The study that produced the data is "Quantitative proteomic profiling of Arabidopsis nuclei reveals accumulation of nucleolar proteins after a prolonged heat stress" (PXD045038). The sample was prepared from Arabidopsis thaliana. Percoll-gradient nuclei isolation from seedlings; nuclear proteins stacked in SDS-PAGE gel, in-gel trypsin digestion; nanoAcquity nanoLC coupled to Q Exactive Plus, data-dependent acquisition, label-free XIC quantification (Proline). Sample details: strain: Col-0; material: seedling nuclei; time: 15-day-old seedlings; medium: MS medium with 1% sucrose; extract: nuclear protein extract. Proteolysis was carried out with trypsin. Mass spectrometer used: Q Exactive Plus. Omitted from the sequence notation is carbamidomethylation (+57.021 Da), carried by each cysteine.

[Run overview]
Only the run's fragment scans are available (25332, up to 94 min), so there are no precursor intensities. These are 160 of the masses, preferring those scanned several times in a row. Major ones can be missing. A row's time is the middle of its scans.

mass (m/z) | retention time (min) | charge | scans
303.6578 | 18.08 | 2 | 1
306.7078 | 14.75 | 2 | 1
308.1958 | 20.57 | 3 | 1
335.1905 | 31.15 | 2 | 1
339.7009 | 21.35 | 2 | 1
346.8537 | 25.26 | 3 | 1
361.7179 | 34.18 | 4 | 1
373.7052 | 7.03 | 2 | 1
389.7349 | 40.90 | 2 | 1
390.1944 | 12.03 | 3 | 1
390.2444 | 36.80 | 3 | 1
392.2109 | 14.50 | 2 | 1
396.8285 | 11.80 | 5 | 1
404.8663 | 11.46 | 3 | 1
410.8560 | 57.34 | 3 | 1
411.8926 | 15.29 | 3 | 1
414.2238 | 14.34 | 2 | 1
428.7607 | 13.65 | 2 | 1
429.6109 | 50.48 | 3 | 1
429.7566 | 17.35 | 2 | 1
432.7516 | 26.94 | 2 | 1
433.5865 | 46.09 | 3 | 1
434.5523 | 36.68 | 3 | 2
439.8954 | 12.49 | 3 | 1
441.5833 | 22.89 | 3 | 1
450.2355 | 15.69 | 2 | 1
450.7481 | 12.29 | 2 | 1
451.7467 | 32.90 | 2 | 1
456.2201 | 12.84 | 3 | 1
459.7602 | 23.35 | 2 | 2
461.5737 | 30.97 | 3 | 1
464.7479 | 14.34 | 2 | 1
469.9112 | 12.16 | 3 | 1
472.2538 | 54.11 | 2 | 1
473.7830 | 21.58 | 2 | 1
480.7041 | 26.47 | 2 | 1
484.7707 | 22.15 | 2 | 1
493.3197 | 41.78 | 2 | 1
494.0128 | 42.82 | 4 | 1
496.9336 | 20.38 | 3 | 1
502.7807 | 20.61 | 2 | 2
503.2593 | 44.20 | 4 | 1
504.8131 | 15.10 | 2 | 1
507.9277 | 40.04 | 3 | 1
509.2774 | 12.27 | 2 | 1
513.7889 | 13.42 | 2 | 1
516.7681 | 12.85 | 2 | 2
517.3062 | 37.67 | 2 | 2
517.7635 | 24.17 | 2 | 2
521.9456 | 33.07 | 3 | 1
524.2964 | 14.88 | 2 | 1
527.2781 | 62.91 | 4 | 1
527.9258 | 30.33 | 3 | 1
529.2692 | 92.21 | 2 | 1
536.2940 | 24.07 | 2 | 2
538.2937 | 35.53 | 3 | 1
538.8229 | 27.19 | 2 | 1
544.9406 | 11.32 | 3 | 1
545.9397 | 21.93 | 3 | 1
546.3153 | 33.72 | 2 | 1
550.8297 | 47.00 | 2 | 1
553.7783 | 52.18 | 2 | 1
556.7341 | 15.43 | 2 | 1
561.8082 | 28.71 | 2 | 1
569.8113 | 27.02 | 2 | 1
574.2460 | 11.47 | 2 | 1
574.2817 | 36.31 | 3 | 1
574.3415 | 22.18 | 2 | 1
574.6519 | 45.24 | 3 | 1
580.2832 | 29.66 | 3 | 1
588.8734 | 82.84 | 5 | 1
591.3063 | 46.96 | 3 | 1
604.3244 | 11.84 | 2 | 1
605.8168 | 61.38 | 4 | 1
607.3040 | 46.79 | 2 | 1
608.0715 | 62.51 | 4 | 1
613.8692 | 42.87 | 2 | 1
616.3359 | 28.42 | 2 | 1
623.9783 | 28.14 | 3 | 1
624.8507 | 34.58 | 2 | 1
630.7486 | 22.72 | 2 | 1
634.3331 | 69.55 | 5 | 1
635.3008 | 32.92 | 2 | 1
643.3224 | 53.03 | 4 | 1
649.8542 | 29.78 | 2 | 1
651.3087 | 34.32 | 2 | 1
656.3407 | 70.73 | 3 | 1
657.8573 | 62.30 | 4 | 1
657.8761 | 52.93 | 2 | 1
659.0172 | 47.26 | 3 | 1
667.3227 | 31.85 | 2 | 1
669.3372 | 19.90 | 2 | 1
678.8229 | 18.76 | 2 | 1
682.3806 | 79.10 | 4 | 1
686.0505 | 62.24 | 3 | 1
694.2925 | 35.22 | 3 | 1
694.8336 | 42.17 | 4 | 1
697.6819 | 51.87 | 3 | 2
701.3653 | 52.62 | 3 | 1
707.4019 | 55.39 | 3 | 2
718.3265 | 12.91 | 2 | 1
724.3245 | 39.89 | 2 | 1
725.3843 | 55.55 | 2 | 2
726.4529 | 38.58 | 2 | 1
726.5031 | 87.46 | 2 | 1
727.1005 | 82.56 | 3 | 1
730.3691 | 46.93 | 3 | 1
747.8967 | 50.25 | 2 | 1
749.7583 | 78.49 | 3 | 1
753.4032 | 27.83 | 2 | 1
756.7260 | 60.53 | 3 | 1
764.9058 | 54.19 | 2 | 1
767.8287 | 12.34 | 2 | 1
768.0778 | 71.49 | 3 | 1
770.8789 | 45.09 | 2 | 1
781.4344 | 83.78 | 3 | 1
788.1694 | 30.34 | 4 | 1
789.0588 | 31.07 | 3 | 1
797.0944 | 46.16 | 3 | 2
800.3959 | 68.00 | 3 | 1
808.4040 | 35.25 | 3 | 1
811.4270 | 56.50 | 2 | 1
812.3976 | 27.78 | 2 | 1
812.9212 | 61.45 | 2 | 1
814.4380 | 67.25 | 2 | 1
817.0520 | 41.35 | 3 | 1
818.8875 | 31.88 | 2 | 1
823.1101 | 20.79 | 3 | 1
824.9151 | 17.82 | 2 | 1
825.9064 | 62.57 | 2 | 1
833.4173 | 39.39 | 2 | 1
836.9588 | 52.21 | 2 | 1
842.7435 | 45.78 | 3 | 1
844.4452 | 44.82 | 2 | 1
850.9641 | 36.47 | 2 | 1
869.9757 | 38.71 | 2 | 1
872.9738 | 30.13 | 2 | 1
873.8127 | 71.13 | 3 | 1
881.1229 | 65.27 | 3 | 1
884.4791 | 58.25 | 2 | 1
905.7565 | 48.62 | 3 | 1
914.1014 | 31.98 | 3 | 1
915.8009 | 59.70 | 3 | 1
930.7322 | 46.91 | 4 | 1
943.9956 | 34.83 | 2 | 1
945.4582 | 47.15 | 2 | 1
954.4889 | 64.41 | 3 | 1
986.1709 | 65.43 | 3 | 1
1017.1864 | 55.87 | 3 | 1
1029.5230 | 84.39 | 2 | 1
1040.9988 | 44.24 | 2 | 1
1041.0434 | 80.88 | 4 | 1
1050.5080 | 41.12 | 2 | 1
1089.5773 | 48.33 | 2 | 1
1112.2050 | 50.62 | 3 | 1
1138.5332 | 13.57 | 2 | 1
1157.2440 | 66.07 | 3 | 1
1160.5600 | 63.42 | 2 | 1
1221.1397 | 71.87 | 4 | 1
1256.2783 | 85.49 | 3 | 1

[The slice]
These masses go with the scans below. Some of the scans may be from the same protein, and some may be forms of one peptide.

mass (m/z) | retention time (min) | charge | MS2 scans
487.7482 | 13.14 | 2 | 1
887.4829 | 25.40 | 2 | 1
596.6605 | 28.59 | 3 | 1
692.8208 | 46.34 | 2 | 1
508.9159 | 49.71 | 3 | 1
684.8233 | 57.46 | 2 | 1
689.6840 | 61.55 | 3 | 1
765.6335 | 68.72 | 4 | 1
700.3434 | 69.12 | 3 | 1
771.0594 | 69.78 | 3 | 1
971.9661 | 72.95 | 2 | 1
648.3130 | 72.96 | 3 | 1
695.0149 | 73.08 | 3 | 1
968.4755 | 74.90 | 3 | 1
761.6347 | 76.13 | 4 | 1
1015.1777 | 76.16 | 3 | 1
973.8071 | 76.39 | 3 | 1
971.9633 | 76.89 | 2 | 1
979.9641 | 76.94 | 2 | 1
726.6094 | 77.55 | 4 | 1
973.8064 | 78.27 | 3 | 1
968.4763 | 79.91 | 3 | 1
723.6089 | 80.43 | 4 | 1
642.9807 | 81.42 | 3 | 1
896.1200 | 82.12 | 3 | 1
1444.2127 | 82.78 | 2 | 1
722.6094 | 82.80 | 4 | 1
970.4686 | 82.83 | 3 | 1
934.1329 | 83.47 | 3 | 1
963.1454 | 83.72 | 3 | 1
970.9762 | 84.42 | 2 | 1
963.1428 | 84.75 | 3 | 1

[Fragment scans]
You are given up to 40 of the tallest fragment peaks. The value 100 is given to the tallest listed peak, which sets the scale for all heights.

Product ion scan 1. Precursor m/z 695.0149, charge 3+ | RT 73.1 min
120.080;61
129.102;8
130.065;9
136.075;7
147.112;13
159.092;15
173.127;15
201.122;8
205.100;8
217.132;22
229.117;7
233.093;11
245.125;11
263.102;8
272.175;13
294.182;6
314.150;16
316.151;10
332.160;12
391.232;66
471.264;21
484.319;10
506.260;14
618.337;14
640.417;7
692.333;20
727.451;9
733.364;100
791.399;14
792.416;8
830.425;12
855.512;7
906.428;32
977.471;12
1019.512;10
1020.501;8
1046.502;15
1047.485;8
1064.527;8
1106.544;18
Ranked matches:
1) RSNIFDPFSLDVWDPFK (confidence 99%)
Explained peaks: imm. F = 120.08, y1-H2O = 129.10, y1 = 147.11, imm. W = 159.09, internal SL-CO = 173.13, internal SL = 201.12, internal LD = 229.12, y4-NH3^2+ = 245.13, internal FD = 263.10, y2 = 294.18, internal PFS-H2O = 314.15, internal PFS = 332.16, y3 = 391.23, b4 = 471.26, y4 = 506.26, b5 = 618.34, y5 = 692.33, b6 = 733.36, y6 = 791.40, b7 = 830.43, y7 = 906.43, b8 = 977.47, y8 = 1019.51, b9-H2O = 1046.50, b9-NH3 = 1047.49, b9 = 1064.53, y9 = 1106.54

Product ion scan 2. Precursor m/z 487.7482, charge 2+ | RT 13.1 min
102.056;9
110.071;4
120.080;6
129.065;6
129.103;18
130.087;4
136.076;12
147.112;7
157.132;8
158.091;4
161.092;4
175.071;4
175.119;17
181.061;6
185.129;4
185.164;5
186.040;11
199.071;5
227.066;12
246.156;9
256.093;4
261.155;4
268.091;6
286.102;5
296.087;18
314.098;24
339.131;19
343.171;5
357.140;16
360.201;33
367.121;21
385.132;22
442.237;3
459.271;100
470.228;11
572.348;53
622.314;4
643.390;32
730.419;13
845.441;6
Ranked matches:
1) EN(+0.98)SAIVNAR (confidence 98%)
Explained peaks: a1 = 102.06, internal AI-CO = 157.13, y1-NH3 = 158.09, y1 = 175.12, internal AI = 185.13, b2-H2O = 227.07, y2 = 246.16, b3-H2O = 314.10, y3-NH3 = 343.17, y3 = 360.20, b4-H2O = 385.13, y4-NH3 = 442.24, y4 = 459.27, y5 = 572.35, y6 = 643.39, y7 = 730.42, y8 = 845.44

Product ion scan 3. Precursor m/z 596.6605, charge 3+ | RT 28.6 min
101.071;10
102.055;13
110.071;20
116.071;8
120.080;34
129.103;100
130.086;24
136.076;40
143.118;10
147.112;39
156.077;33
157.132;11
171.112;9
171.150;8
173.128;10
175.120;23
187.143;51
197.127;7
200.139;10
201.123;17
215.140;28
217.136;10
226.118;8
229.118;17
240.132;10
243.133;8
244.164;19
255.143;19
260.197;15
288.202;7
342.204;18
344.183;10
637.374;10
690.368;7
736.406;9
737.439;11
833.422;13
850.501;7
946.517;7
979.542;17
Ranked matches:
1) KEEVKVEIE(+14.02)EDSVLK (confidence 35%)
2) something unlisted (confidence 65%)
Explained peaks: imm. E = 102.06, y1-H2O = 129.10, y1-NH3 = 130.09, y1 = 147.11, y4-NH3^2+ = 215.14, b2-H2O = 240.13, y2 = 260.20, y6 = 690.37, y7 = 833.42, y8 = 946.52

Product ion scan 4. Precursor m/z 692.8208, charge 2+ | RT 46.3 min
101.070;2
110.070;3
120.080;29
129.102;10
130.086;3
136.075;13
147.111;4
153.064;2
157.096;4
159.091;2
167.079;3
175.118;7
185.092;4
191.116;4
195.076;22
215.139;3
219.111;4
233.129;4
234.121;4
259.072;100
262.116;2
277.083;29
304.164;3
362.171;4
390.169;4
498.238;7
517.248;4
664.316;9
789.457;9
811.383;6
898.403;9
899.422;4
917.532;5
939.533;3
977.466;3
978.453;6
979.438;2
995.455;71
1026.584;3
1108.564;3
Ranked matches:
1) (+42.01)-SM(+15.99)IPSFFNNNR (confidence 99%)
Explained peaks: imm. F = 120.08, internal PS-CO = 157.10, internal PS-H2O = 167.08, y1 = 175.12, internal PS = 185.09, internal FN-CO = 234.12, b2-H2O = 259.07, internal FN = 262.12, b2 = 277.08, a3 = 362.17, b3 = 390.17, y8^2+ = 498.24, y4 = 517.25, y5 = 664.32, y6 = 811.38, y8-H2O = 977.47, y8-NH3 = 978.45, y9 = 1108.56

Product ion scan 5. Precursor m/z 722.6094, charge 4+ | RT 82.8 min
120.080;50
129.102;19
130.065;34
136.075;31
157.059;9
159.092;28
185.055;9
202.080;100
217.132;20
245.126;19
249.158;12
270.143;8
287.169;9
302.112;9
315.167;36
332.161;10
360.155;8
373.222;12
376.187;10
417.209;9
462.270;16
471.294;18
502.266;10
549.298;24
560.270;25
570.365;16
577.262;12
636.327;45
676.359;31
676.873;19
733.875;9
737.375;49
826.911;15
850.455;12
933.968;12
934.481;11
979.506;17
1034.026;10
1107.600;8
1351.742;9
Ranked matches:
1) SNIFDPFSLDVWDPFKELTSSSLSR (confidence 99%)
Explained peaks: imm. F = 120.08, imm. W = 159.09, b2-NH3 = 185.06, b2 = 202.08, y2-NH3 = 245.13, a3 = 287.17, internal WD = 302.11, b3 = 315.17, internal PFS = 332.16, internal FDP = 360.16, internal PFK = 373.22, internal IFD = 376.19, y4 = 462.27, internal PFKE = 502.27, y5 = 549.30, internal PFSLD = 560.27, b5 = 577.26, y6 = 636.33, y12^2+ = 676.36, y13^2+ = 733.88, y7 = 737.38, y14^2+ = 826.91, y8 = 850.46, y16^2+ = 933.97, y9 = 979.51, y18^2+ = 1034.03, y10 = 1107.60, y12 = 1351.74

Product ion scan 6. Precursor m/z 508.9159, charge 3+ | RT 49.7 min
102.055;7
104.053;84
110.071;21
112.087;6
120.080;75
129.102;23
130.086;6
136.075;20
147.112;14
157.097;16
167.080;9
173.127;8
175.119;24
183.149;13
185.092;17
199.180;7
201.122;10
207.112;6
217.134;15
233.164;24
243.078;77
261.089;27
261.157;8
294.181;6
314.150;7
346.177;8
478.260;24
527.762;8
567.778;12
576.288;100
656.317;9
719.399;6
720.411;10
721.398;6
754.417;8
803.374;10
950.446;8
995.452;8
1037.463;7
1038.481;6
Ranked matches:
1) (+42.01)-SMIPSFFNNNRR (confidence 90%)
Explained peaks: a1 = 102.06, imm. M = 104.05, imm. R-NH3 = 112.09, imm. F = 120.08, internal PS-CO = 157.10, internal PS-H2O = 167.08, y1 = 175.12, internal PS = 185.09, b2-H2O = 243.08, b2 = 261.09, a3 = 346.18, y8^2+ = 527.76, y9-NH3^2+ = 567.78, y9^2+ = 576.29, y5-NH3 = 656.32, y7-NH3 = 950.45

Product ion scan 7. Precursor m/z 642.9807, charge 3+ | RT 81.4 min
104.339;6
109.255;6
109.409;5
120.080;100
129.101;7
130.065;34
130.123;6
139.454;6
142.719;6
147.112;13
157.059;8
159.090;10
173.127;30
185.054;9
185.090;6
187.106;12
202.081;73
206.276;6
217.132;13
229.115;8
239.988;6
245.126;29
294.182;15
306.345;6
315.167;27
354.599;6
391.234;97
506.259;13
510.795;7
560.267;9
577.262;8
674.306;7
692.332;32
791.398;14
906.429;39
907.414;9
Relative to scan 1, the neutral mass is about 156.10 Da lighter. The peaks in common include scan 1's y1, y2, y3, y4, y5, y6 and y7. Moved by the same mass: scan 1's b4 to 315.17 (b3 here), b6 to 577.26 (b5 here), b7 to 674.31 (b6 here).
Ranked matches:
1) SNIFDPFSLDVWDPFK (confidence 99%)
Explained peaks: imm. F = 120.08, y1-H2O = 129.10, y1 = 147.11, imm. W = 159.09, b2-NH3 = 185.05, b2 = 202.08, internal PF-CO = 217.13, internal LD = 229.12, internal PF = 245.13, y2 = 294.18, b3 = 315.17, y3 = 391.23, y4 = 506.26, internal PFSLD = 560.27, b5 = 577.26, b6 = 674.31, y5 = 692.33, y6 = 791.40, y7 = 906.43

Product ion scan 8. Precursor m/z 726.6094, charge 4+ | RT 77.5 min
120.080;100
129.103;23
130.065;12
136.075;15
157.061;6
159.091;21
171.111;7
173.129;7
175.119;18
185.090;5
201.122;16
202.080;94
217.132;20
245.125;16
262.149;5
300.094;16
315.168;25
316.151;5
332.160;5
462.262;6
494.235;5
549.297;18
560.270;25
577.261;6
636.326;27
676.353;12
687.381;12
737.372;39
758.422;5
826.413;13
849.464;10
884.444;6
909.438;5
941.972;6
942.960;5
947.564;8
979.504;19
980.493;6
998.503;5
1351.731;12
Relative to scan 5, the neutral mass is about 16.00 Da heavier. Shared peaks include that scan's b5, y4, y5, y6, y7, y9, y12 and y12^2+. Moved by the same mass, divided by the ion's charge: that scan's y16^2+ to 941.97.
Ranked matches:
1) SNIFDPFSLDVW(+15.99)DPFKELTSSSLSR (confidence 70%)
2) something unlisted (confidence 30%)
Explained peaks: imm. F = 120.08, imm. W = 159.09, internal SL-CO = 173.13, y1 = 175.12, internal SL = 201.12, b2 = 202.08, y2-NH3 = 245.13, y2 = 262.15, b3 = 315.17, internal SLD = 316.15, internal PFS = 332.16, y4 = 462.26, y5 = 549.30, internal PFSLD = 560.27, b5 = 577.26, y6 = 636.33, y12^2+ = 676.35, y7 = 737.37, y14-NH3^2+ = 826.41, y15^2+ = 884.44, y16^2+ = 941.97, y9 = 979.50, y17^2+ = 998.50, y12 = 1351.73

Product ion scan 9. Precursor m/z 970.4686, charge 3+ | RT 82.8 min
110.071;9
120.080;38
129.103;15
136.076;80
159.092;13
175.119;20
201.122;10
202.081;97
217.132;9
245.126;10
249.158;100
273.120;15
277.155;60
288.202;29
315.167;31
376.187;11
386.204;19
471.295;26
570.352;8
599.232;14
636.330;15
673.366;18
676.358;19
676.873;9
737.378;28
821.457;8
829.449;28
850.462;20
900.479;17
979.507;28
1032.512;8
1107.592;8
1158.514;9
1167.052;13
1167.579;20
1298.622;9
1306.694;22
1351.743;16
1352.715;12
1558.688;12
Ranked matches:
1) SNIFDPFSLDVWDPFKELTSSSLSR and a sodium ion in place of a proton (+21.982 Da), position not fixed by the fragments (confidence 40%)
2) something unlisted (confidence 60%)
Explained peaks: imm. F = 120.08, imm. W = 159.09, y1 = 175.12, internal SL = 201.12, b2 = 202.08, y2-NH3 = 245.13, b3 = 315.17, internal IFD = 376.19, y6 = 636.33, y12^2+ = 676.36, y7 = 737.38, y8 = 850.46, y9 = 979.51, y10 = 1107.59, b10 = 1158.51, y20^2+ = 1167.05, y12 = 1351.74, b13 = 1558.69

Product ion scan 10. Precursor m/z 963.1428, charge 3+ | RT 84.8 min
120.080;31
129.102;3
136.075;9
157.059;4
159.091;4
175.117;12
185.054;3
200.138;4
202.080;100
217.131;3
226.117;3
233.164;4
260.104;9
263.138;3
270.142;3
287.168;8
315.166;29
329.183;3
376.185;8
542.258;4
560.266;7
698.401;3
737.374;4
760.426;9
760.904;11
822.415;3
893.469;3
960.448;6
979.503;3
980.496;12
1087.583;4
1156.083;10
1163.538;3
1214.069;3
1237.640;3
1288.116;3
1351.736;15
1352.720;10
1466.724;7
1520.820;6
Same neutral mass as scan 5, in a different charge state, but 2 min later. The peaks in common include scan 5's b2, b3, y7, y9 and y12.
Ranked matches:
1) SNIFDPFSLDVWDPFKELTSSSLSR (confidence 90%)
Explained peaks: imm. F = 120.08, imm. W = 159.09, y1 = 175.12, b2-NH3 = 185.05, b2 = 202.08, a3 = 287.17, b3 = 315.17, internal IFD = 376.19, internal PFSLD = 560.27, y7 = 737.37, y9 = 979.50, y20^2+ = 1156.08, y11-NH3 = 1237.64, y12 = 1351.74, y13 = 1466.72

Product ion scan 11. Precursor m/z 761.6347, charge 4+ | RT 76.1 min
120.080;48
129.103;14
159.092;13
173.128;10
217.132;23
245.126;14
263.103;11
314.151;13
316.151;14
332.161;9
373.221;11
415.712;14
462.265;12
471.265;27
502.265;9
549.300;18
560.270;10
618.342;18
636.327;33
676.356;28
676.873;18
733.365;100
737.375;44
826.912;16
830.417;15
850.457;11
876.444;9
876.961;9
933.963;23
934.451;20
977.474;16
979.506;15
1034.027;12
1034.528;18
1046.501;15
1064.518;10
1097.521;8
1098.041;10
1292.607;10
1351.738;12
Compared with scan 5, this peptide measures about 156.10 Da heavier. The peaks in common include scan 5's y7, y8, y9, y12, y12^2+, y14^2+, y16^2+ and y18^2+. Moved by the same mass: scan 5's b3 to 471.27 (b4 here), b5 to 733.37 (b6 here).
Ranked matches:
1) RSNIFDPFSLDVWDPFKELTSSSLSR (confidence 99%)
Explained peaks: imm. F = 120.08, imm. W = 159.09, y2-NH3 = 245.13, internal FD = 263.10, internal PFS-H2O = 314.15, internal SLD = 316.15, internal PFS = 332.16, internal PFK = 373.22, b7^2+ = 415.71, y4 = 462.27, b4 = 471.27, internal PFKE = 502.27, y5 = 549.30, internal PFSLD = 560.27, b5 = 618.34, y6 = 636.33, y12^2+ = 676.36, b6 = 733.37, y7 = 737.38, y14^2+ = 826.91, b7 = 830.42, y8 = 850.46, y15^2+ = 876.44, y16^2+ = 933.96, b8 = 977.47, y9 = 979.51, y18^2+ = 1034.03, y18^2+ isotope = 1034.53, b9-H2O = 1046.50, b9 = 1064.52, b18^2+ = 1097.52, b11 = 1292.61, y12 = 1351.74

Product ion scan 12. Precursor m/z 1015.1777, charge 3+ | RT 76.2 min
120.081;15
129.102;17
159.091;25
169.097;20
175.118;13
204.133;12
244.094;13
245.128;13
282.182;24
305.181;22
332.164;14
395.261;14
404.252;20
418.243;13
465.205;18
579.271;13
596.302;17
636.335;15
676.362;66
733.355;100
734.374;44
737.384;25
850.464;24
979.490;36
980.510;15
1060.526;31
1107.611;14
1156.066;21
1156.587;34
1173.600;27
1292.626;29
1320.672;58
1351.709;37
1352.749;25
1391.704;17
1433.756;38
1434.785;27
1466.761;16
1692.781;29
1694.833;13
The same neutral mass as scan 11, in a different charge state and at about the same time. Shared peaks include scan 11's b6, b11, y6, y7, y8, y9, y12 and y12^2+.
Ranked matches:
1) RSNIFDPFSLDVWDPFKELTSSSLSR (confidence 90%)
Explained peaks: imm. F = 120.08, imm. W = 159.09, y1 = 175.12, y2-NH3 = 245.13, y6 = 636.34, y12^2+ = 676.36, b6 = 733.36, y7 = 737.38, y8 = 850.46, y9 = 979.49, y10 = 1107.61, y20^2+ = 1156.07, b11 = 1292.63, y12 = 1351.71, b12 = 1391.70, y13 = 1466.76, b14 = 1692.78

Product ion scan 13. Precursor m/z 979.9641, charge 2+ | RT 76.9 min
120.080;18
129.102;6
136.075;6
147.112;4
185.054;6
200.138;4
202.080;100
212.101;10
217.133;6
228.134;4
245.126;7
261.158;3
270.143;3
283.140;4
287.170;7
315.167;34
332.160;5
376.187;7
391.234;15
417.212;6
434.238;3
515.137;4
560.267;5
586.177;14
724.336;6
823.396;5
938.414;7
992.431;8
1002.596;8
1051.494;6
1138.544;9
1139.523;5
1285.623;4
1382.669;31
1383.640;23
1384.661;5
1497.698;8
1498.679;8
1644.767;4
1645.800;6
Against scan 7, the neutral mass is about 31.99 Da heavier. Shared peaks include that scan's b2, b3, y1 and y3. Shifted by that mass: scan 7's y5 to 724.34, y6 to 823.40, y7 to 938.41.
Ranked matches:
1) SNIFDPFSLDVW(+31.99)DPFK (confidence 90%)
Explained peaks: imm. F = 120.08, y1-H2O = 129.10, y1 = 147.11, b2-NH3 = 185.05, internal NI-CO = 200.14, b2 = 202.08, internal NI = 228.13, internal IF = 261.16, a3 = 287.17, b3 = 315.17, internal PFS = 332.16, internal IFD = 376.19, y3 = 391.23, y5 = 724.34, y6 = 823.40, y7 = 938.41, y8 = 1051.49, y9 = 1138.54, y10 = 1285.62, y11 = 1382.67, y12 = 1497.70, y13 = 1644.77

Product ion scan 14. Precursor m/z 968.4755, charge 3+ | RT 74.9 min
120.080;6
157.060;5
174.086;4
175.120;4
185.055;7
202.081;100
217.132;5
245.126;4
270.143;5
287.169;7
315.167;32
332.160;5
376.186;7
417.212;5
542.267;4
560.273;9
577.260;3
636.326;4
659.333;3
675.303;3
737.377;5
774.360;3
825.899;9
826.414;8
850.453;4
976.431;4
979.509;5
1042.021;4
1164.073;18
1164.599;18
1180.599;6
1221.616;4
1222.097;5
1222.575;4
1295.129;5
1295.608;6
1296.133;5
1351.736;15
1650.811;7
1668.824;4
Relative to scan 5, this peptide measures about 16.00 Da heavier. Recurring here: scan 5's b2, b3, b5, y6, y7, y8, y9 and y12. Moved by the same mass, divided by the ion's charge: scan 5's y18^2+ to 1042.02.
Ranked matches:
1) SNIFDPFSLDVW(+15.99)DPFKELTSSSLSR (confidence 75%)
2) something unlisted (confidence 25%)
Explained peaks: imm. F = 120.08, a2 = 174.09, y1 = 175.12, b2-NH3 = 185.06, b2 = 202.08, y2-NH3 = 245.13, a3 = 287.17, b3 = 315.17, internal PFS = 332.16, internal IFD = 376.19, internal PFSLD = 560.27, b5 = 577.26, y6 = 636.33, y7 = 737.38, y14-H2O^2+ = 825.90, y14-NH3^2+ = 826.41, y8 = 850.45, y9 = 979.51, y18^2+ = 1042.02, y20^2+ = 1164.07, y21^2+ = 1221.62, y22^2+ = 1295.13, y12 = 1351.74, y14-H2O = 1650.81, y14 = 1668.82

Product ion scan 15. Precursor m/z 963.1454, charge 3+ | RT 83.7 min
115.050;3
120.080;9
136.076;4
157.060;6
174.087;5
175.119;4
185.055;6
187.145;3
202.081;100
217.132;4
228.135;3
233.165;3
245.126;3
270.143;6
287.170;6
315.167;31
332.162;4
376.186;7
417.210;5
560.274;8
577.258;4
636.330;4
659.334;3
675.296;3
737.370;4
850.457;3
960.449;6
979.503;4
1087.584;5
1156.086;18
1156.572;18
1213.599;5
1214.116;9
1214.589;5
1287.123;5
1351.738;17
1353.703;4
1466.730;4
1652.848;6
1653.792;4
The same neutral mass as scan 5, in a different charge state. Shared peaks include that scan's b2, b3, b5, y6, y7, y8, y9 and y12.
Ranked matches:
1) SNIFDPFSLDVWDPFKELTSSSLSR (confidence 99%)
Explained peaks: imm. F = 120.08, a2 = 174.09, y1 = 175.12, b2-NH3 = 185.06, b2 = 202.08, internal NI = 228.14, y2-NH3 = 245.13, a3 = 287.17, b3 = 315.17, internal PFS = 332.16, internal IFD = 376.19, internal PFSLD = 560.27, b5 = 577.26, y6 = 636.33, internal PFSLDV = 659.33, y7 = 737.37, y8 = 850.46, y9 = 979.50, y20^2+ = 1156.09, b21^2+ = 1213.60, y22^2+ = 1287.12, y12 = 1351.74, y13 = 1466.73, y14 = 1652.85

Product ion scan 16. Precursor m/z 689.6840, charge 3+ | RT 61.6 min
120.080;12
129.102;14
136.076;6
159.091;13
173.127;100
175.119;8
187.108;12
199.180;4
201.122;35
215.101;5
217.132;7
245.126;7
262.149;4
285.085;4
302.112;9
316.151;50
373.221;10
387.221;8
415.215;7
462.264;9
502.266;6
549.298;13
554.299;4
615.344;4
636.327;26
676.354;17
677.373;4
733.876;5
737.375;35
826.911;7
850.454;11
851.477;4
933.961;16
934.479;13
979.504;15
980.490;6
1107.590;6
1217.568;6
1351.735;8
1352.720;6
Compared with scan 10, this peptide measures about 820.38 Da lighter. Shared peaks include that scan's y1, y7, y9 and y12.
Ranked matches:
1) SLDVWDPFKELTSSSLSR (confidence 99%)
Explained peaks: imm. F = 120.08, imm. W = 159.09, a2 = 173.13, y1 = 175.12, internal DV-CO = 187.11, b2 = 201.12, internal DV = 215.10, y2-NH3 = 245.13, y2 = 262.15, internal WD = 302.11, b3 = 316.15, internal PFK = 373.22, a4 = 387.22, b4 = 415.22, y4 = 462.26, internal PFKE = 502.27, y5 = 549.30, y10^2+ = 554.30, internal PFKEL = 615.34, y6 = 636.33, y12^2+ = 676.35, y13^2+ = 733.88, y7 = 737.38, y14^2+ = 826.91, y8 = 850.45, y16^2+ = 933.96, y9 = 979.50, y10 = 1107.59, b10 = 1217.57, y12 = 1351.74

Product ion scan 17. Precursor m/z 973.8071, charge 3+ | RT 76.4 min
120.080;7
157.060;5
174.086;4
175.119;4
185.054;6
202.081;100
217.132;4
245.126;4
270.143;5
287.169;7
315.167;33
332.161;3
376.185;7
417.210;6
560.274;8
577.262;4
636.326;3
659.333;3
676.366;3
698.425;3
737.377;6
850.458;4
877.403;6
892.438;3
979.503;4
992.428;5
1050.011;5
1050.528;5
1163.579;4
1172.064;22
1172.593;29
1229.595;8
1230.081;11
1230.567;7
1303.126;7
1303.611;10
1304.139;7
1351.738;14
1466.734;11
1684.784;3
Compared with scan 15, the neutral mass is about 31.99 Da heavier. Recurring here: that scan's b5, y1, y6, y7, y8, y9, y12 and y13. Shifted by that mass, divided by the ion's charge: that scan's b21^2+ to 1229.60, y20^2+ to 1172.06, y22^2+ to 1303.13.
Ranked matches:
1) SNIFDPFSLDVW(+31.99)DPFKELTSSSLSR (confidence 85%)
2) something unlisted (confidence 15%)
Explained peaks: imm. F = 120.08, a2 = 174.09, y1 = 175.12, b2-NH3 = 185.05, b2 = 202.08, y2-NH3 = 245.13, a3 = 287.17, b3 = 315.17, internal PFS = 332.16, internal IFD = 376.19, internal PFSLD = 560.27, b5 = 577.26, y6 = 636.33, internal PFSLDV = 659.33, y12^2+ = 676.37, y7 = 737.38, y8 = 850.46, y15^2+ = 892.44, y9 = 979.50, y18^2+ = 1050.01, y20-NH3^2+ = 1163.58, y20^2+ = 1172.06, b21^2+ = 1229.60, y22^2+ = 1303.13, y12 = 1351.74, y13 = 1466.73, y14 = 1684.78

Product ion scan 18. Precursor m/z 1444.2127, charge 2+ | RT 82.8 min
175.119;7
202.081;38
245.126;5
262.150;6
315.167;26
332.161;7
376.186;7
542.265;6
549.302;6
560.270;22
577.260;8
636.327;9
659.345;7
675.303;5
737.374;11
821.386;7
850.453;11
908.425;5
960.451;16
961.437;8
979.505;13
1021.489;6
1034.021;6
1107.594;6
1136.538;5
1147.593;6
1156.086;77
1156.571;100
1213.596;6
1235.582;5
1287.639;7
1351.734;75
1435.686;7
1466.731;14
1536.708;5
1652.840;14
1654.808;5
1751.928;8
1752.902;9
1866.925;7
The same neutral mass as scan 5, in a different charge state and at about the same time. Shared peaks include that scan's y5, y6, y7, y8, y9, y10, y12 and y18^2+.
Ranked matches:
1) SNIFDPFSLDVWDPFKELTSSSLSR (confidence 99%)
Explained peaks: y1 = 175.12, b2 = 202.08, y2-NH3 = 245.13, y2 = 262.15, b3 = 315.17, internal PFS = 332.16, internal IFD = 376.19, y5 = 549.30, internal PFSLD = 560.27, b5 = 577.26, y6 = 636.33, internal PFSLDV = 659.35, y7 = 737.37, b7 = 821.39, y8 = 850.45, b8 = 908.43, y9 = 979.51, b9 = 1021.49, y18^2+ = 1034.02, y10 = 1107.59, b10 = 1136.54, y20-NH3^2+ = 1147.59, y20^2+ = 1156.09, b21^2+ = 1213.60, b11 = 1235.58, y12 = 1351.73, parent-NH3^2+ = 1435.69, y13 = 1466.73, b13 = 1536.71, y14 = 1652.84, y15 = 1751.93, y16 = 1866.93

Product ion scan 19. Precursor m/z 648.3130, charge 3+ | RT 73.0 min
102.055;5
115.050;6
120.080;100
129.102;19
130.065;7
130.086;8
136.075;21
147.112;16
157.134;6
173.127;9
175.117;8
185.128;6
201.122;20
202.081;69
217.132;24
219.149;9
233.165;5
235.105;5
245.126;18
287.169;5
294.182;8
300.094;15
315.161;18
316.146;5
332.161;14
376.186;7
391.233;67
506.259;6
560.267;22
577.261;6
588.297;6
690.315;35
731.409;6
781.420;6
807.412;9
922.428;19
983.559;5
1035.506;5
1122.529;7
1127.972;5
Relative to scan 7, the neutral mass is about 16.00 Da heavier. Shared peaks include scan 7's b2, b3, b5, y1, y2, y3 and y4. Moved by the same mass: that scan's y6 to 807.41, y7 to 922.43.
Ranked matches:
1) SNIFDPFSLDVW(+15.99)DPFK (confidence 75%)
2) something unlisted (confidence 25%)
Explained peaks: imm. F = 120.08, y1-H2O = 129.10, y1-NH3 = 130.09, y1 = 147.11, internal SL-CO = 173.13, internal SL = 201.12, b2 = 202.08, internal PF-CO = 217.13, internal FS = 235.11, internal PF = 245.13, a3 = 287.17, y2 = 294.18, b3 = 315.16, internal PFS = 332.16, internal IFD = 376.19, y3 = 391.23, y4 = 506.26, internal PFSLD = 560.27, b5 = 577.26, y5-H2O = 690.32, y6 = 807.41, y7 = 922.43, y8 = 1035.51, y9 = 1122.53

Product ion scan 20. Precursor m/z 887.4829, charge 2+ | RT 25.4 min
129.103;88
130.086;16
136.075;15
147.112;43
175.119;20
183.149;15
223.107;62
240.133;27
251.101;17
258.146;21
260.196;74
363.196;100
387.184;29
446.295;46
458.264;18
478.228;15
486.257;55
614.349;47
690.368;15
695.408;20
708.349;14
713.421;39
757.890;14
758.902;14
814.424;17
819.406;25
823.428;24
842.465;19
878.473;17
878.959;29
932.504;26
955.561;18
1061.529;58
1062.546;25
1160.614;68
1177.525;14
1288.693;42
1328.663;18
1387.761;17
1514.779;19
Ranked matches:
1) KEEVKVEIEEDSVLK (confidence 99%)
Explained peaks: y1-H2O = 129.10, y1-NH3 = 130.09, y1 = 147.11, b2-H2O = 240.13, b2 = 258.15, y2 = 260.20, b3 = 387.18, y4 = 446.30, a4 = 458.26, b4 = 486.26, b5 = 614.35, y6 = 690.37, b6-H2O = 695.41, b12^2+ = 708.35, b6 = 713.42, b13^2+ = 757.89, y13^2+ = 758.90, b14^2+ = 814.42, y7 = 819.41, y14^2+ = 823.43, b7 = 842.47, parent-H2O^2+ = 878.47, parent-NH3^2+ = 878.96, y8 = 932.50, b8 = 955.56, y9 = 1061.53, y10 = 1160.61, y11 = 1288.69, b11 = 1328.66, y12 = 1387.76, b13 = 1514.78

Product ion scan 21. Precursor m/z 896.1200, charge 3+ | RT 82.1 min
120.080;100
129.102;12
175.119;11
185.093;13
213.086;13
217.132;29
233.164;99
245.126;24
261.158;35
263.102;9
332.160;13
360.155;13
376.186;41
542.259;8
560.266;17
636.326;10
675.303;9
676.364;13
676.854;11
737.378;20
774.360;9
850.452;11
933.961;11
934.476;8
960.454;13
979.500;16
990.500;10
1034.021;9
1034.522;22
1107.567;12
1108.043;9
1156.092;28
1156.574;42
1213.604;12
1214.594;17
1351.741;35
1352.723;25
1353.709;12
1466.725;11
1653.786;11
Relative to scan 10, this peptide measures about 201.07 Da lighter. Shared peaks include scan 10's y1, y7, y9, y12, y13 and y20^2+.
Ranked matches:
1) IFDPFSLDVWDPFKELTSSSLSR (confidence 99%)
Explained peaks: imm. F = 120.08, y1 = 175.12, internal DP-CO = 185.09, internal DP = 213.09, a2 = 233.16, y2-NH3 = 245.13, b2 = 261.16, internal FD = 263.10, internal PFS = 332.16, internal FDP = 360.16, b3 = 376.19, internal PFSLD = 560.27, y6 = 636.33, y12^2+ = 676.36, y7 = 737.38, y8 = 850.45, y16^2+ = 933.96, y9 = 979.50, y17^2+ = 990.50, y18^2+ = 1034.02, b9 = 1034.52, y19^2+ = 1107.57, y20^2+ = 1156.09, b20^2+ = 1156.57, y21^2+ = 1213.60, y12 = 1351.74, y13 = 1466.73

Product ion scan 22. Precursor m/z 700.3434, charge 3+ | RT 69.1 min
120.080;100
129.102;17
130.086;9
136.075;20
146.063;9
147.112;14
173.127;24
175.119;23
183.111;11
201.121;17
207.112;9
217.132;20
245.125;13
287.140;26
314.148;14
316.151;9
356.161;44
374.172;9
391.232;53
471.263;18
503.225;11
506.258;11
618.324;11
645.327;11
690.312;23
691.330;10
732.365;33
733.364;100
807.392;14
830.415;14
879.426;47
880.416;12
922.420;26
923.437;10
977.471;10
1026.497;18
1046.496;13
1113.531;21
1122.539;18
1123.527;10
Against scan 1, the neutral mass is about 15.99 Da heavier. Recurring here: scan 1's b4, b5, b6, b7, b8, y1, y3 and y4. Moved by the same mass: that scan's y6 to 807.39, y7 to 922.42, y9 to 1122.54.
Ranked matches:
1) RSNIFDPFSLDVW(+15.99)DPFK (confidence 75%)
2) something unlisted (confidence 25%)
Explained peaks: imm. F = 120.08, y1-H2O = 129.10, y1-NH3 = 130.09, y1 = 147.11, internal SL-CO = 173.13, internal SL-H2O = 183.11, internal SL = 201.12, y4-NH3^2+ = 245.13, internal SLD = 316.15, y3 = 391.23, b4 = 471.26, y4 = 506.26, b5 = 618.32, y5-H2O = 690.31, b6 = 733.36, y6 = 807.39, b7 = 830.42, y7 = 922.42, b8 = 977.47, b9-H2O = 1046.50, y9 = 1122.54

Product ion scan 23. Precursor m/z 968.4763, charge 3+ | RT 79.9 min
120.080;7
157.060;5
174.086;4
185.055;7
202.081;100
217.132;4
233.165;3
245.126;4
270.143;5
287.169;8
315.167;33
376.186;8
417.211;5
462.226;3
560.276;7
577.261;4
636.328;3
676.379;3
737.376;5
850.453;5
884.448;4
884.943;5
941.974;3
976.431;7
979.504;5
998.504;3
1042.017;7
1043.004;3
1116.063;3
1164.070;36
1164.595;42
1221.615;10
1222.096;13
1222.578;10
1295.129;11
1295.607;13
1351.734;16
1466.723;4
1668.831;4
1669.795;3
Compared with scan 15, this peptide measures about 15.99 Da heavier. The peaks in common include that scan's b3, b5, y6, y7, y8, y9, y12 and y13. Moved by the same mass, divided by the ion's charge: that scan's y14 to 1668.83, y20^2+ to 1164.07, y22^2+ to 1295.13.
Ranked matches:
1) SNIFDPFSLDVW(+15.99)DPFKELTSSSLSR (confidence 90%)
Explained peaks: imm. F = 120.08, a2 = 174.09, b2-NH3 = 185.06, b2 = 202.08, y2-NH3 = 245.13, a3 = 287.17, b3 = 315.17, internal IFD = 376.19, b4 = 462.23, b5 = 577.26, y6 = 636.33, y7 = 737.38, y8 = 850.45, y15^2+ = 884.45, y15^2+ isotope = 884.94, y16^2+ = 941.97, y9 = 979.50, y17^2+ = 998.50, y18^2+ = 1042.02, y20^2+ = 1164.07, y21^2+ = 1221.62, y22^2+ = 1295.13, y12 = 1351.73, y13 = 1466.72, y14 = 1668.83

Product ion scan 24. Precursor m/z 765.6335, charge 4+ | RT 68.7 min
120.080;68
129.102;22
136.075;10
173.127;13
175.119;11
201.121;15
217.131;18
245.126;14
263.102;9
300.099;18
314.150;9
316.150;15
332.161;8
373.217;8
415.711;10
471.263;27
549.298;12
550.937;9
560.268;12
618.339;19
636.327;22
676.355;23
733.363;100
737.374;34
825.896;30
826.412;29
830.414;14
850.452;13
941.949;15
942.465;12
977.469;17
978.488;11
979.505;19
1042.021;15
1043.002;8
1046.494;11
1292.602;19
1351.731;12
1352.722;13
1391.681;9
Relative to scan 12, this peptide measures about 15.99 Da heavier. Recurring here: that scan's b12, y1, y6, y7, y8, y9, y12 and y12^2+.
Ranked matches:
1) RSNIFDPFSLDVW(+15.99)DPFKELTSSSLSR (confidence 75%)
2) something unlisted (confidence 25%)
Explained peaks: imm. F = 120.08, internal SL-CO = 173.13, y1 = 175.12, internal SL = 201.12, y2-NH3 = 245.13, internal FD = 263.10, internal PFS-H2O = 314.15, internal SLD = 316.15, internal PFS = 332.16, b7^2+ = 415.71, b4 = 471.26, y5 = 549.30, internal PFSLD = 560.27, b5 = 618.34, y6 = 636.33, y12^2+ = 676.36, b6 = 733.36, y7 = 737.37, y14-H2O^2+ = 825.90, y14-NH3^2+ = 826.41, b7 = 830.41, y8 = 850.45, y16^2+ = 941.95, b8 = 977.47, y9 = 979.51, y18^2+ = 1042.02, b9-H2O = 1046.49, b11 = 1292.60, y12 = 1351.73, y12 isotope = 1352.72, b12 = 1391.68

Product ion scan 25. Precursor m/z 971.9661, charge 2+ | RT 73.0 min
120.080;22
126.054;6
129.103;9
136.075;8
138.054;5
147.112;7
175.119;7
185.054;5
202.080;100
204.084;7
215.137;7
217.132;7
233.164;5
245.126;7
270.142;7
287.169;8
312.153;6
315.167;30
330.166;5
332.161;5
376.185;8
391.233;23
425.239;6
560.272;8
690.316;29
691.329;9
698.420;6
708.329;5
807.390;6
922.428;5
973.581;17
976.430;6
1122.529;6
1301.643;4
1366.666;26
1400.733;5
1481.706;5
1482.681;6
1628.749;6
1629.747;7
Compared with scan 7, the neutral mass is about 16.00 Da heavier. The peaks in common include scan 7's b2, b3, y1 and y3. Shifted by that mass: scan 7's y5 to 708.33, y6 to 807.39, y7 to 922.43.
Ranked matches:
1) SNIFDPFSLDVW(+15.99)DPFK (confidence 75%)
2) something unlisted (confidence 25%)
Explained peaks: imm. F = 120.08, y1-H2O = 129.10, y1 = 147.11, b2-NH3 = 185.05, b2 = 202.08, internal PF-CO = 217.13, internal PF = 245.13, a3 = 287.17, b3 = 315.17, internal PFS = 332.16, internal IFD = 376.19, y3 = 391.23, internal PFSLD = 560.27, y5-H2O = 690.32, y5 = 708.33, y6 = 807.39, y7 = 922.43, y9 = 1122.53, y11 = 1366.67, y12 = 1481.71, y13 = 1628.75, y13 isotope = 1629.75

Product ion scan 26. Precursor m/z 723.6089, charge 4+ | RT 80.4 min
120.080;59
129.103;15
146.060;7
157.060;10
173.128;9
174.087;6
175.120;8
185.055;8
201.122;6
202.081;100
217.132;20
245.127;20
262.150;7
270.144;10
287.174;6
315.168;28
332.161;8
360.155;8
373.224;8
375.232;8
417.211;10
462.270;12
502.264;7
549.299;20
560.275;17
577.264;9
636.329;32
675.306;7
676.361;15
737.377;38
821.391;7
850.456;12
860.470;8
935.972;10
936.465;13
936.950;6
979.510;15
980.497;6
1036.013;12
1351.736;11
Against scan 15, this peptide measures about 3.99 Da heavier. Shared peaks include scan 15's b3, b5, y1, y6, y7, y8, y9 and y12.
Ranked matches:
1) SNIFDPFSLDVW(+3.99)DPFKELTSSSLSR (confidence 85%)
2) something unlisted (confidence 15%)
Explained peaks: imm. F = 120.08, internal SL-CO = 173.13, a2 = 174.09, y1 = 175.12, b2-NH3 = 185.06, internal SL = 201.12, b2 = 202.08, y2-NH3 = 245.13, y2 = 262.15, a3 = 287.17, b3 = 315.17, internal PFS = 332.16, internal FDP = 360.16, internal PFK = 373.22, y3 = 375.23, y4 = 462.27, internal PFKE = 502.26, y5 = 549.30, internal PFSLD = 560.28, b5 = 577.26, y6 = 636.33, y12^2+ = 676.36, y7 = 737.38, b7 = 821.39, y8 = 850.46, y16^2+ = 935.97, y9 = 979.51, y18^2+ = 1036.01, y12 = 1351.74

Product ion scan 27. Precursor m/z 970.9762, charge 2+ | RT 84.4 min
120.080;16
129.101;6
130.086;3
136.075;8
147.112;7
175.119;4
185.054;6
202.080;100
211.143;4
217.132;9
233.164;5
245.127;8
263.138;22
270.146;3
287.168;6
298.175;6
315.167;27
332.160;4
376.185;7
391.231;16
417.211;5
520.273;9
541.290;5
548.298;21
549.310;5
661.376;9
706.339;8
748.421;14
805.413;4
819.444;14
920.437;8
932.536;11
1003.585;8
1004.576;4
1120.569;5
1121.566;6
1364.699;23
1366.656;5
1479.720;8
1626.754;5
Ranked matches: unassigned

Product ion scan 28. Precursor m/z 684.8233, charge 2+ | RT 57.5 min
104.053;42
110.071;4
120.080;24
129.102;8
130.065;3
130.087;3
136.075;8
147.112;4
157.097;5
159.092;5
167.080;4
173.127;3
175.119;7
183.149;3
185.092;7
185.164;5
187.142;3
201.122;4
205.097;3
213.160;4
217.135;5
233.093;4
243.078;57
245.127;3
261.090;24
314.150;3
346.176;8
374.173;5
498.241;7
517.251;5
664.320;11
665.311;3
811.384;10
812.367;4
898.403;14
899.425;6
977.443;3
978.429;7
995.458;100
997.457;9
Against scan 4, the neutral mass is about 15.99 Da lighter. Shared peaks include that scan's y1, y4, y5, y6 and y8^2+. Shifted by that mass: scan 4's b2 to 261.09, b3 to 374.17.
Ranked matches:
1) (+42.01)-SMIPSFFNNNR (confidence 99%)
Explained peaks: imm. M = 104.05, imm. F = 120.08, internal PS-CO = 157.10, internal PS-H2O = 167.08, y1 = 175.12, internal PS = 185.09, a2 = 233.09, b2-H2O = 243.08, b2 = 261.09, a3 = 346.18, b3 = 374.17, y8^2+ = 498.24, y4 = 517.25, y5 = 664.32, y6 = 811.38, y7 = 898.40, y8-H2O = 977.44, y8-NH3 = 978.43, y8 = 995.46

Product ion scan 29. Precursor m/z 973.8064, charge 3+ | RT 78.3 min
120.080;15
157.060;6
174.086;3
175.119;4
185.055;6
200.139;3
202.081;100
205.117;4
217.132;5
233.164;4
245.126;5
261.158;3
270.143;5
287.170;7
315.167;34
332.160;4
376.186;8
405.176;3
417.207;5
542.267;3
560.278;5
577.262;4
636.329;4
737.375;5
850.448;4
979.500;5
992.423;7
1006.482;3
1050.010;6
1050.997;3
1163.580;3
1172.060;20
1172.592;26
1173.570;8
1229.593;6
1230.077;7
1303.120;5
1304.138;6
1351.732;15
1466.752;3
Same precursor as scan 17, but 2 min later. Recurring here: scan 17's y7, y8, y9, y12, y13, y18^2+, y20^2+ and y22^2+.
Ranked matches:
1) SNIFDPFSLDVW(+31.99)DPFKELTSSSLSR (confidence 85%)
2) something unlisted (confidence 15%)
Explained peaks: imm. F = 120.08, a2 = 174.09, y1 = 175.12, b2-NH3 = 185.06, b2 = 202.08, internal IF-CO = 233.16, y2-NH3 = 245.13, internal IF = 261.16, a3 = 287.17, b3 = 315.17, internal PFS = 332.16, internal IFD = 376.19, b5 = 577.26, y6 = 636.33, y7 = 737.38, y8 = 850.45, y9 = 979.50, y18^2+ = 1050.01, y20-NH3^2+ = 1163.58, y20^2+ = 1172.06, b21^2+ = 1229.59, y22^2+ = 1303.12, y12 = 1351.73, y13 = 1466.75

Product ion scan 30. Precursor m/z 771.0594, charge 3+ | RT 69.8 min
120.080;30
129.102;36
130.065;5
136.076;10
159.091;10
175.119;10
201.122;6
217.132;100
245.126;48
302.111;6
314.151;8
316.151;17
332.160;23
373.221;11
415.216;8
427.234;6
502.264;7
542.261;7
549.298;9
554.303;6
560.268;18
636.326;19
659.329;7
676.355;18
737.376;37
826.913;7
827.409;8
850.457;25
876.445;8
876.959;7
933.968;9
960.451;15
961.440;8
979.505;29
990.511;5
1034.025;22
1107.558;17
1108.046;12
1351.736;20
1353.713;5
Compared with scan 16, the neutral mass is about 244.13 Da heavier. Recurring here: scan 16's y7, y8, y9, y10^2+, y12, y12^2+, y14^2+ and y16^2+. Moved by the same mass: scan 16's b3 to 560.27 (b5 here), b4 to 659.33 (b6 here).
Ranked matches:
1) PFSLDVWDPFKELTSSSLSR (confidence 99%)
Explained peaks: imm. F = 120.08, imm. W = 159.09, y1 = 175.12, internal SL = 201.12, a2 = 217.13, b2 = 245.13, internal WD = 302.11, b3-H2O = 314.15, internal SLD = 316.15, b3 = 332.16, internal PFK = 373.22, internal SLDV = 415.22, b4-H2O = 427.23, internal PFKE = 502.26, b5-H2O = 542.26, y5 = 549.30, y10^2+ = 554.30, b5 = 560.27, y6 = 636.33, b6 = 659.33, y12^2+ = 676.36, y7 = 737.38, y14^2+ = 826.91, b7-H2O = 827.41, y8 = 850.46, y15^2+ = 876.45, y16^2+ = 933.97, b8 = 960.45, y9 = 979.51, y17^2+ = 990.51, y18^2+ = 1034.03, y19^2+ = 1107.56, y12 = 1351.74

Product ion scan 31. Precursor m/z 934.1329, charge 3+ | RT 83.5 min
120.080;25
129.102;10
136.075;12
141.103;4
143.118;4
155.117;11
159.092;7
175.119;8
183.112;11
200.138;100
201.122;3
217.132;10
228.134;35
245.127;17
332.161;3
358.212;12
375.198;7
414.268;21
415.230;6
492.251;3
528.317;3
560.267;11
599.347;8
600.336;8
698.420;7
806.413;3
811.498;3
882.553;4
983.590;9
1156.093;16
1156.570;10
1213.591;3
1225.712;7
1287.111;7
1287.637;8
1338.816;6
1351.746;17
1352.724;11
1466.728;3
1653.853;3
Against scan 10, the neutral mass is about 87.03 Da lighter. The peaks in common include scan 10's y1, y12, y13 and y20^2+. Shifted by that mass: that scan's b3 to 228.13 (b2 here).
Ranked matches:
1) NIFDPFSLDVWDPFKELTSSSLSR (confidence 65%)
2) something unlisted (confidence 35%)
Explained peaks: imm. F = 120.08, imm. W = 159.09, y1 = 175.12, internal SL-H2O = 183.11, a2 = 200.14, internal SL = 201.12, b2 = 228.13, y2-NH3 = 245.13, internal PFS = 332.16, y3-NH3 = 358.21, b3 = 375.20, internal PFSLD = 560.27, y20^2+ = 1156.09, b21^2+ = 1213.59, y22^2+ = 1287.11, y12 = 1351.75, y13 = 1466.73

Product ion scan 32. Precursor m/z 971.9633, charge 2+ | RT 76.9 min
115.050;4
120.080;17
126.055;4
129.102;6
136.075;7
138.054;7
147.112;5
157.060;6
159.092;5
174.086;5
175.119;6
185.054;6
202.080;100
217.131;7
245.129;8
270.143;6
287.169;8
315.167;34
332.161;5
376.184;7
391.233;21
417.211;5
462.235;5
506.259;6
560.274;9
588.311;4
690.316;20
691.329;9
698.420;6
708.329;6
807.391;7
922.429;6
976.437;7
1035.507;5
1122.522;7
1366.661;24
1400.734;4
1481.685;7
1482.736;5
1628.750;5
Compared with scan 7, the neutral mass is about 15.99 Da heavier. Recurring here: that scan's b2, b3, y1, y3 and y4. Moved by the same mass: that scan's y5 to 708.33, y6 to 807.39, y7 to 922.43.
Ranked matches:
1) SNIFDPFSLDVW(+15.99)DPFK (confidence 90%)
Explained peaks: imm. F = 120.08, y1-H2O = 129.10, y1 = 147.11, imm. W = 159.09, a2 = 174.09, b2-NH3 = 185.05, b2 = 202.08, internal PF-CO = 217.13, internal PF = 245.13, a3 = 287.17, b3 = 315.17, internal PFS = 332.16, internal IFD = 376.18, y3 = 391.23, b4 = 462.24, y4 = 506.26, y5-H2O = 690.32, y5 = 708.33, y6 = 807.39, y7 = 922.43, y8 = 1035.51, y9 = 1122.52, y11 = 1366.66, y12 = 1481.69, y13 = 1628.75

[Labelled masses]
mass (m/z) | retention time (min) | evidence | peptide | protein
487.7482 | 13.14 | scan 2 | EN(+0.98)SAIVNAR | HSP17.6B
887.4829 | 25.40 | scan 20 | KEEVKVEIEEDSVLK | HSP17.6B
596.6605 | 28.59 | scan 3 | KEEVKVEIE(+14.02)EDSVLK (only a guess) | HSP17.6B, if the peptide is right
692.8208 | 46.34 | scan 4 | (+42.01)-SM(+15.99)IPSFFNNNR | HSP17.6B
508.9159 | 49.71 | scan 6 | (+42.01)-SMIPSFFNNNRR | HSP17.6B
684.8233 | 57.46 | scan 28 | (+42.01)-SMIPSFFNNNR | HSP17.6B
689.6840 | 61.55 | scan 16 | SLDVWDPFKELTSSSLSR | HSP17.6B
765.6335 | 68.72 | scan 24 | RSNIFDPFSLDVW(+15.99)DPFKELTSSSLSR (uncertain) | HSP17.6B, if the peptide is right
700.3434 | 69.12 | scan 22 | RSNIFDPFSLDVW(+15.99)DPFK (uncertain) | HSP17.6B, if the peptide is right
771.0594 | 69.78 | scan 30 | PFSLDVWDPFKELTSSSLSR | HSP17.6B
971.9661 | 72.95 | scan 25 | SNIFDPFSLDVW(+15.99)DPFK (uncertain) | HSP17.6B, if the peptide is right
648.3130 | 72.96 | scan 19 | SNIFDPFSLDVW(+15.99)DPFK (uncertain) | HSP17.6B, if the peptide is right
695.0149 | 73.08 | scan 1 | RSNIFDPFSLDVWDPFK | HSP17.6B
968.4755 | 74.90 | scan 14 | SNIFDPFSLDVW(+15.99)DPFKELTSSSLSR (uncertain) | HSP17.6B, if the peptide is right
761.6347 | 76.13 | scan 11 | RSNIFDPFSLDVWDPFKELTSSSLSR | HSP17.6B
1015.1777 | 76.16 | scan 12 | RSNIFDPFSLDVWDPFKELTSSSLSR | HSP17.6B
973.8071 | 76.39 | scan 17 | SNIFDPFSLDVW(+31.99)DPFKELTSSSLSR | HSP17.6B
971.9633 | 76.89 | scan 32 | SNIFDPFSLDVW(+15.99)DPFK | HSP17.6B
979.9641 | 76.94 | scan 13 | SNIFDPFSLDVW(+31.99)DPFK | HSP17.6B
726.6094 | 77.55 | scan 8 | SNIFDPFSLDVW(+15.99)DPFKELTSSSLSR (uncertain) | HSP17.6B, if the peptide is right
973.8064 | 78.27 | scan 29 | SNIFDPFSLDVW(+31.99)DPFKELTSSSLSR | HSP17.6B
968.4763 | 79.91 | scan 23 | SNIFDPFSLDVW(+15.99)DPFKELTSSSLSR | HSP17.6B
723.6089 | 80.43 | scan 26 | SNIFDPFSLDVW(+3.99)DPFKELTSSSLSR | HSP17.6B
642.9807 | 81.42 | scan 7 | SNIFDPFSLDVWDPFK | HSP17.6B
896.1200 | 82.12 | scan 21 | IFDPFSLDVWDPFKELTSSSLSR | HSP17.6B
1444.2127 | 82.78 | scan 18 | SNIFDPFSLDVWDPFKELTSSSLSR | HSP17.6B
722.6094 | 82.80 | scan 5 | SNIFDPFSLDVWDPFKELTSSSLSR | HSP17.6B
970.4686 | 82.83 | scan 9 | SNIFDPFSLDVWDPFKELTSSSLSR, carrying a sodium ion in place of a proton (+21.982 Da) at an undetermined site (only a guess) | HSP17.6B, if the peptide is right
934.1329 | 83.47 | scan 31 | NIFDPFSLDVWDPFKELTSSSLSR (uncertain) | HSP17.6B, if the peptide is right
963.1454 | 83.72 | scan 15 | SNIFDPFSLDVWDPFKELTSSSLSR | HSP17.6B
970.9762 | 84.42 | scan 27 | unassigned | -
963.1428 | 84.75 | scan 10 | SNIFDPFSLDVWDPFKELTSSSLSR | HSP17.6B

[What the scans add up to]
- Scans 1, 2, 4, 5, 6, 7, 10, 11, 12, 13, 15, 16, 17, 18, 20, 21, 23, 26, 28, 29, 30 and 32: 11 peptides of 17.6 kDa class I heat shock protein 2 (HSP17.6B, Q9ZW31). These scans cover residues 2-47 and 68-82 of its 153 residues. Scans 3, 8, 9, 14, 19, 22, 24, 25 and 31 may belong here too.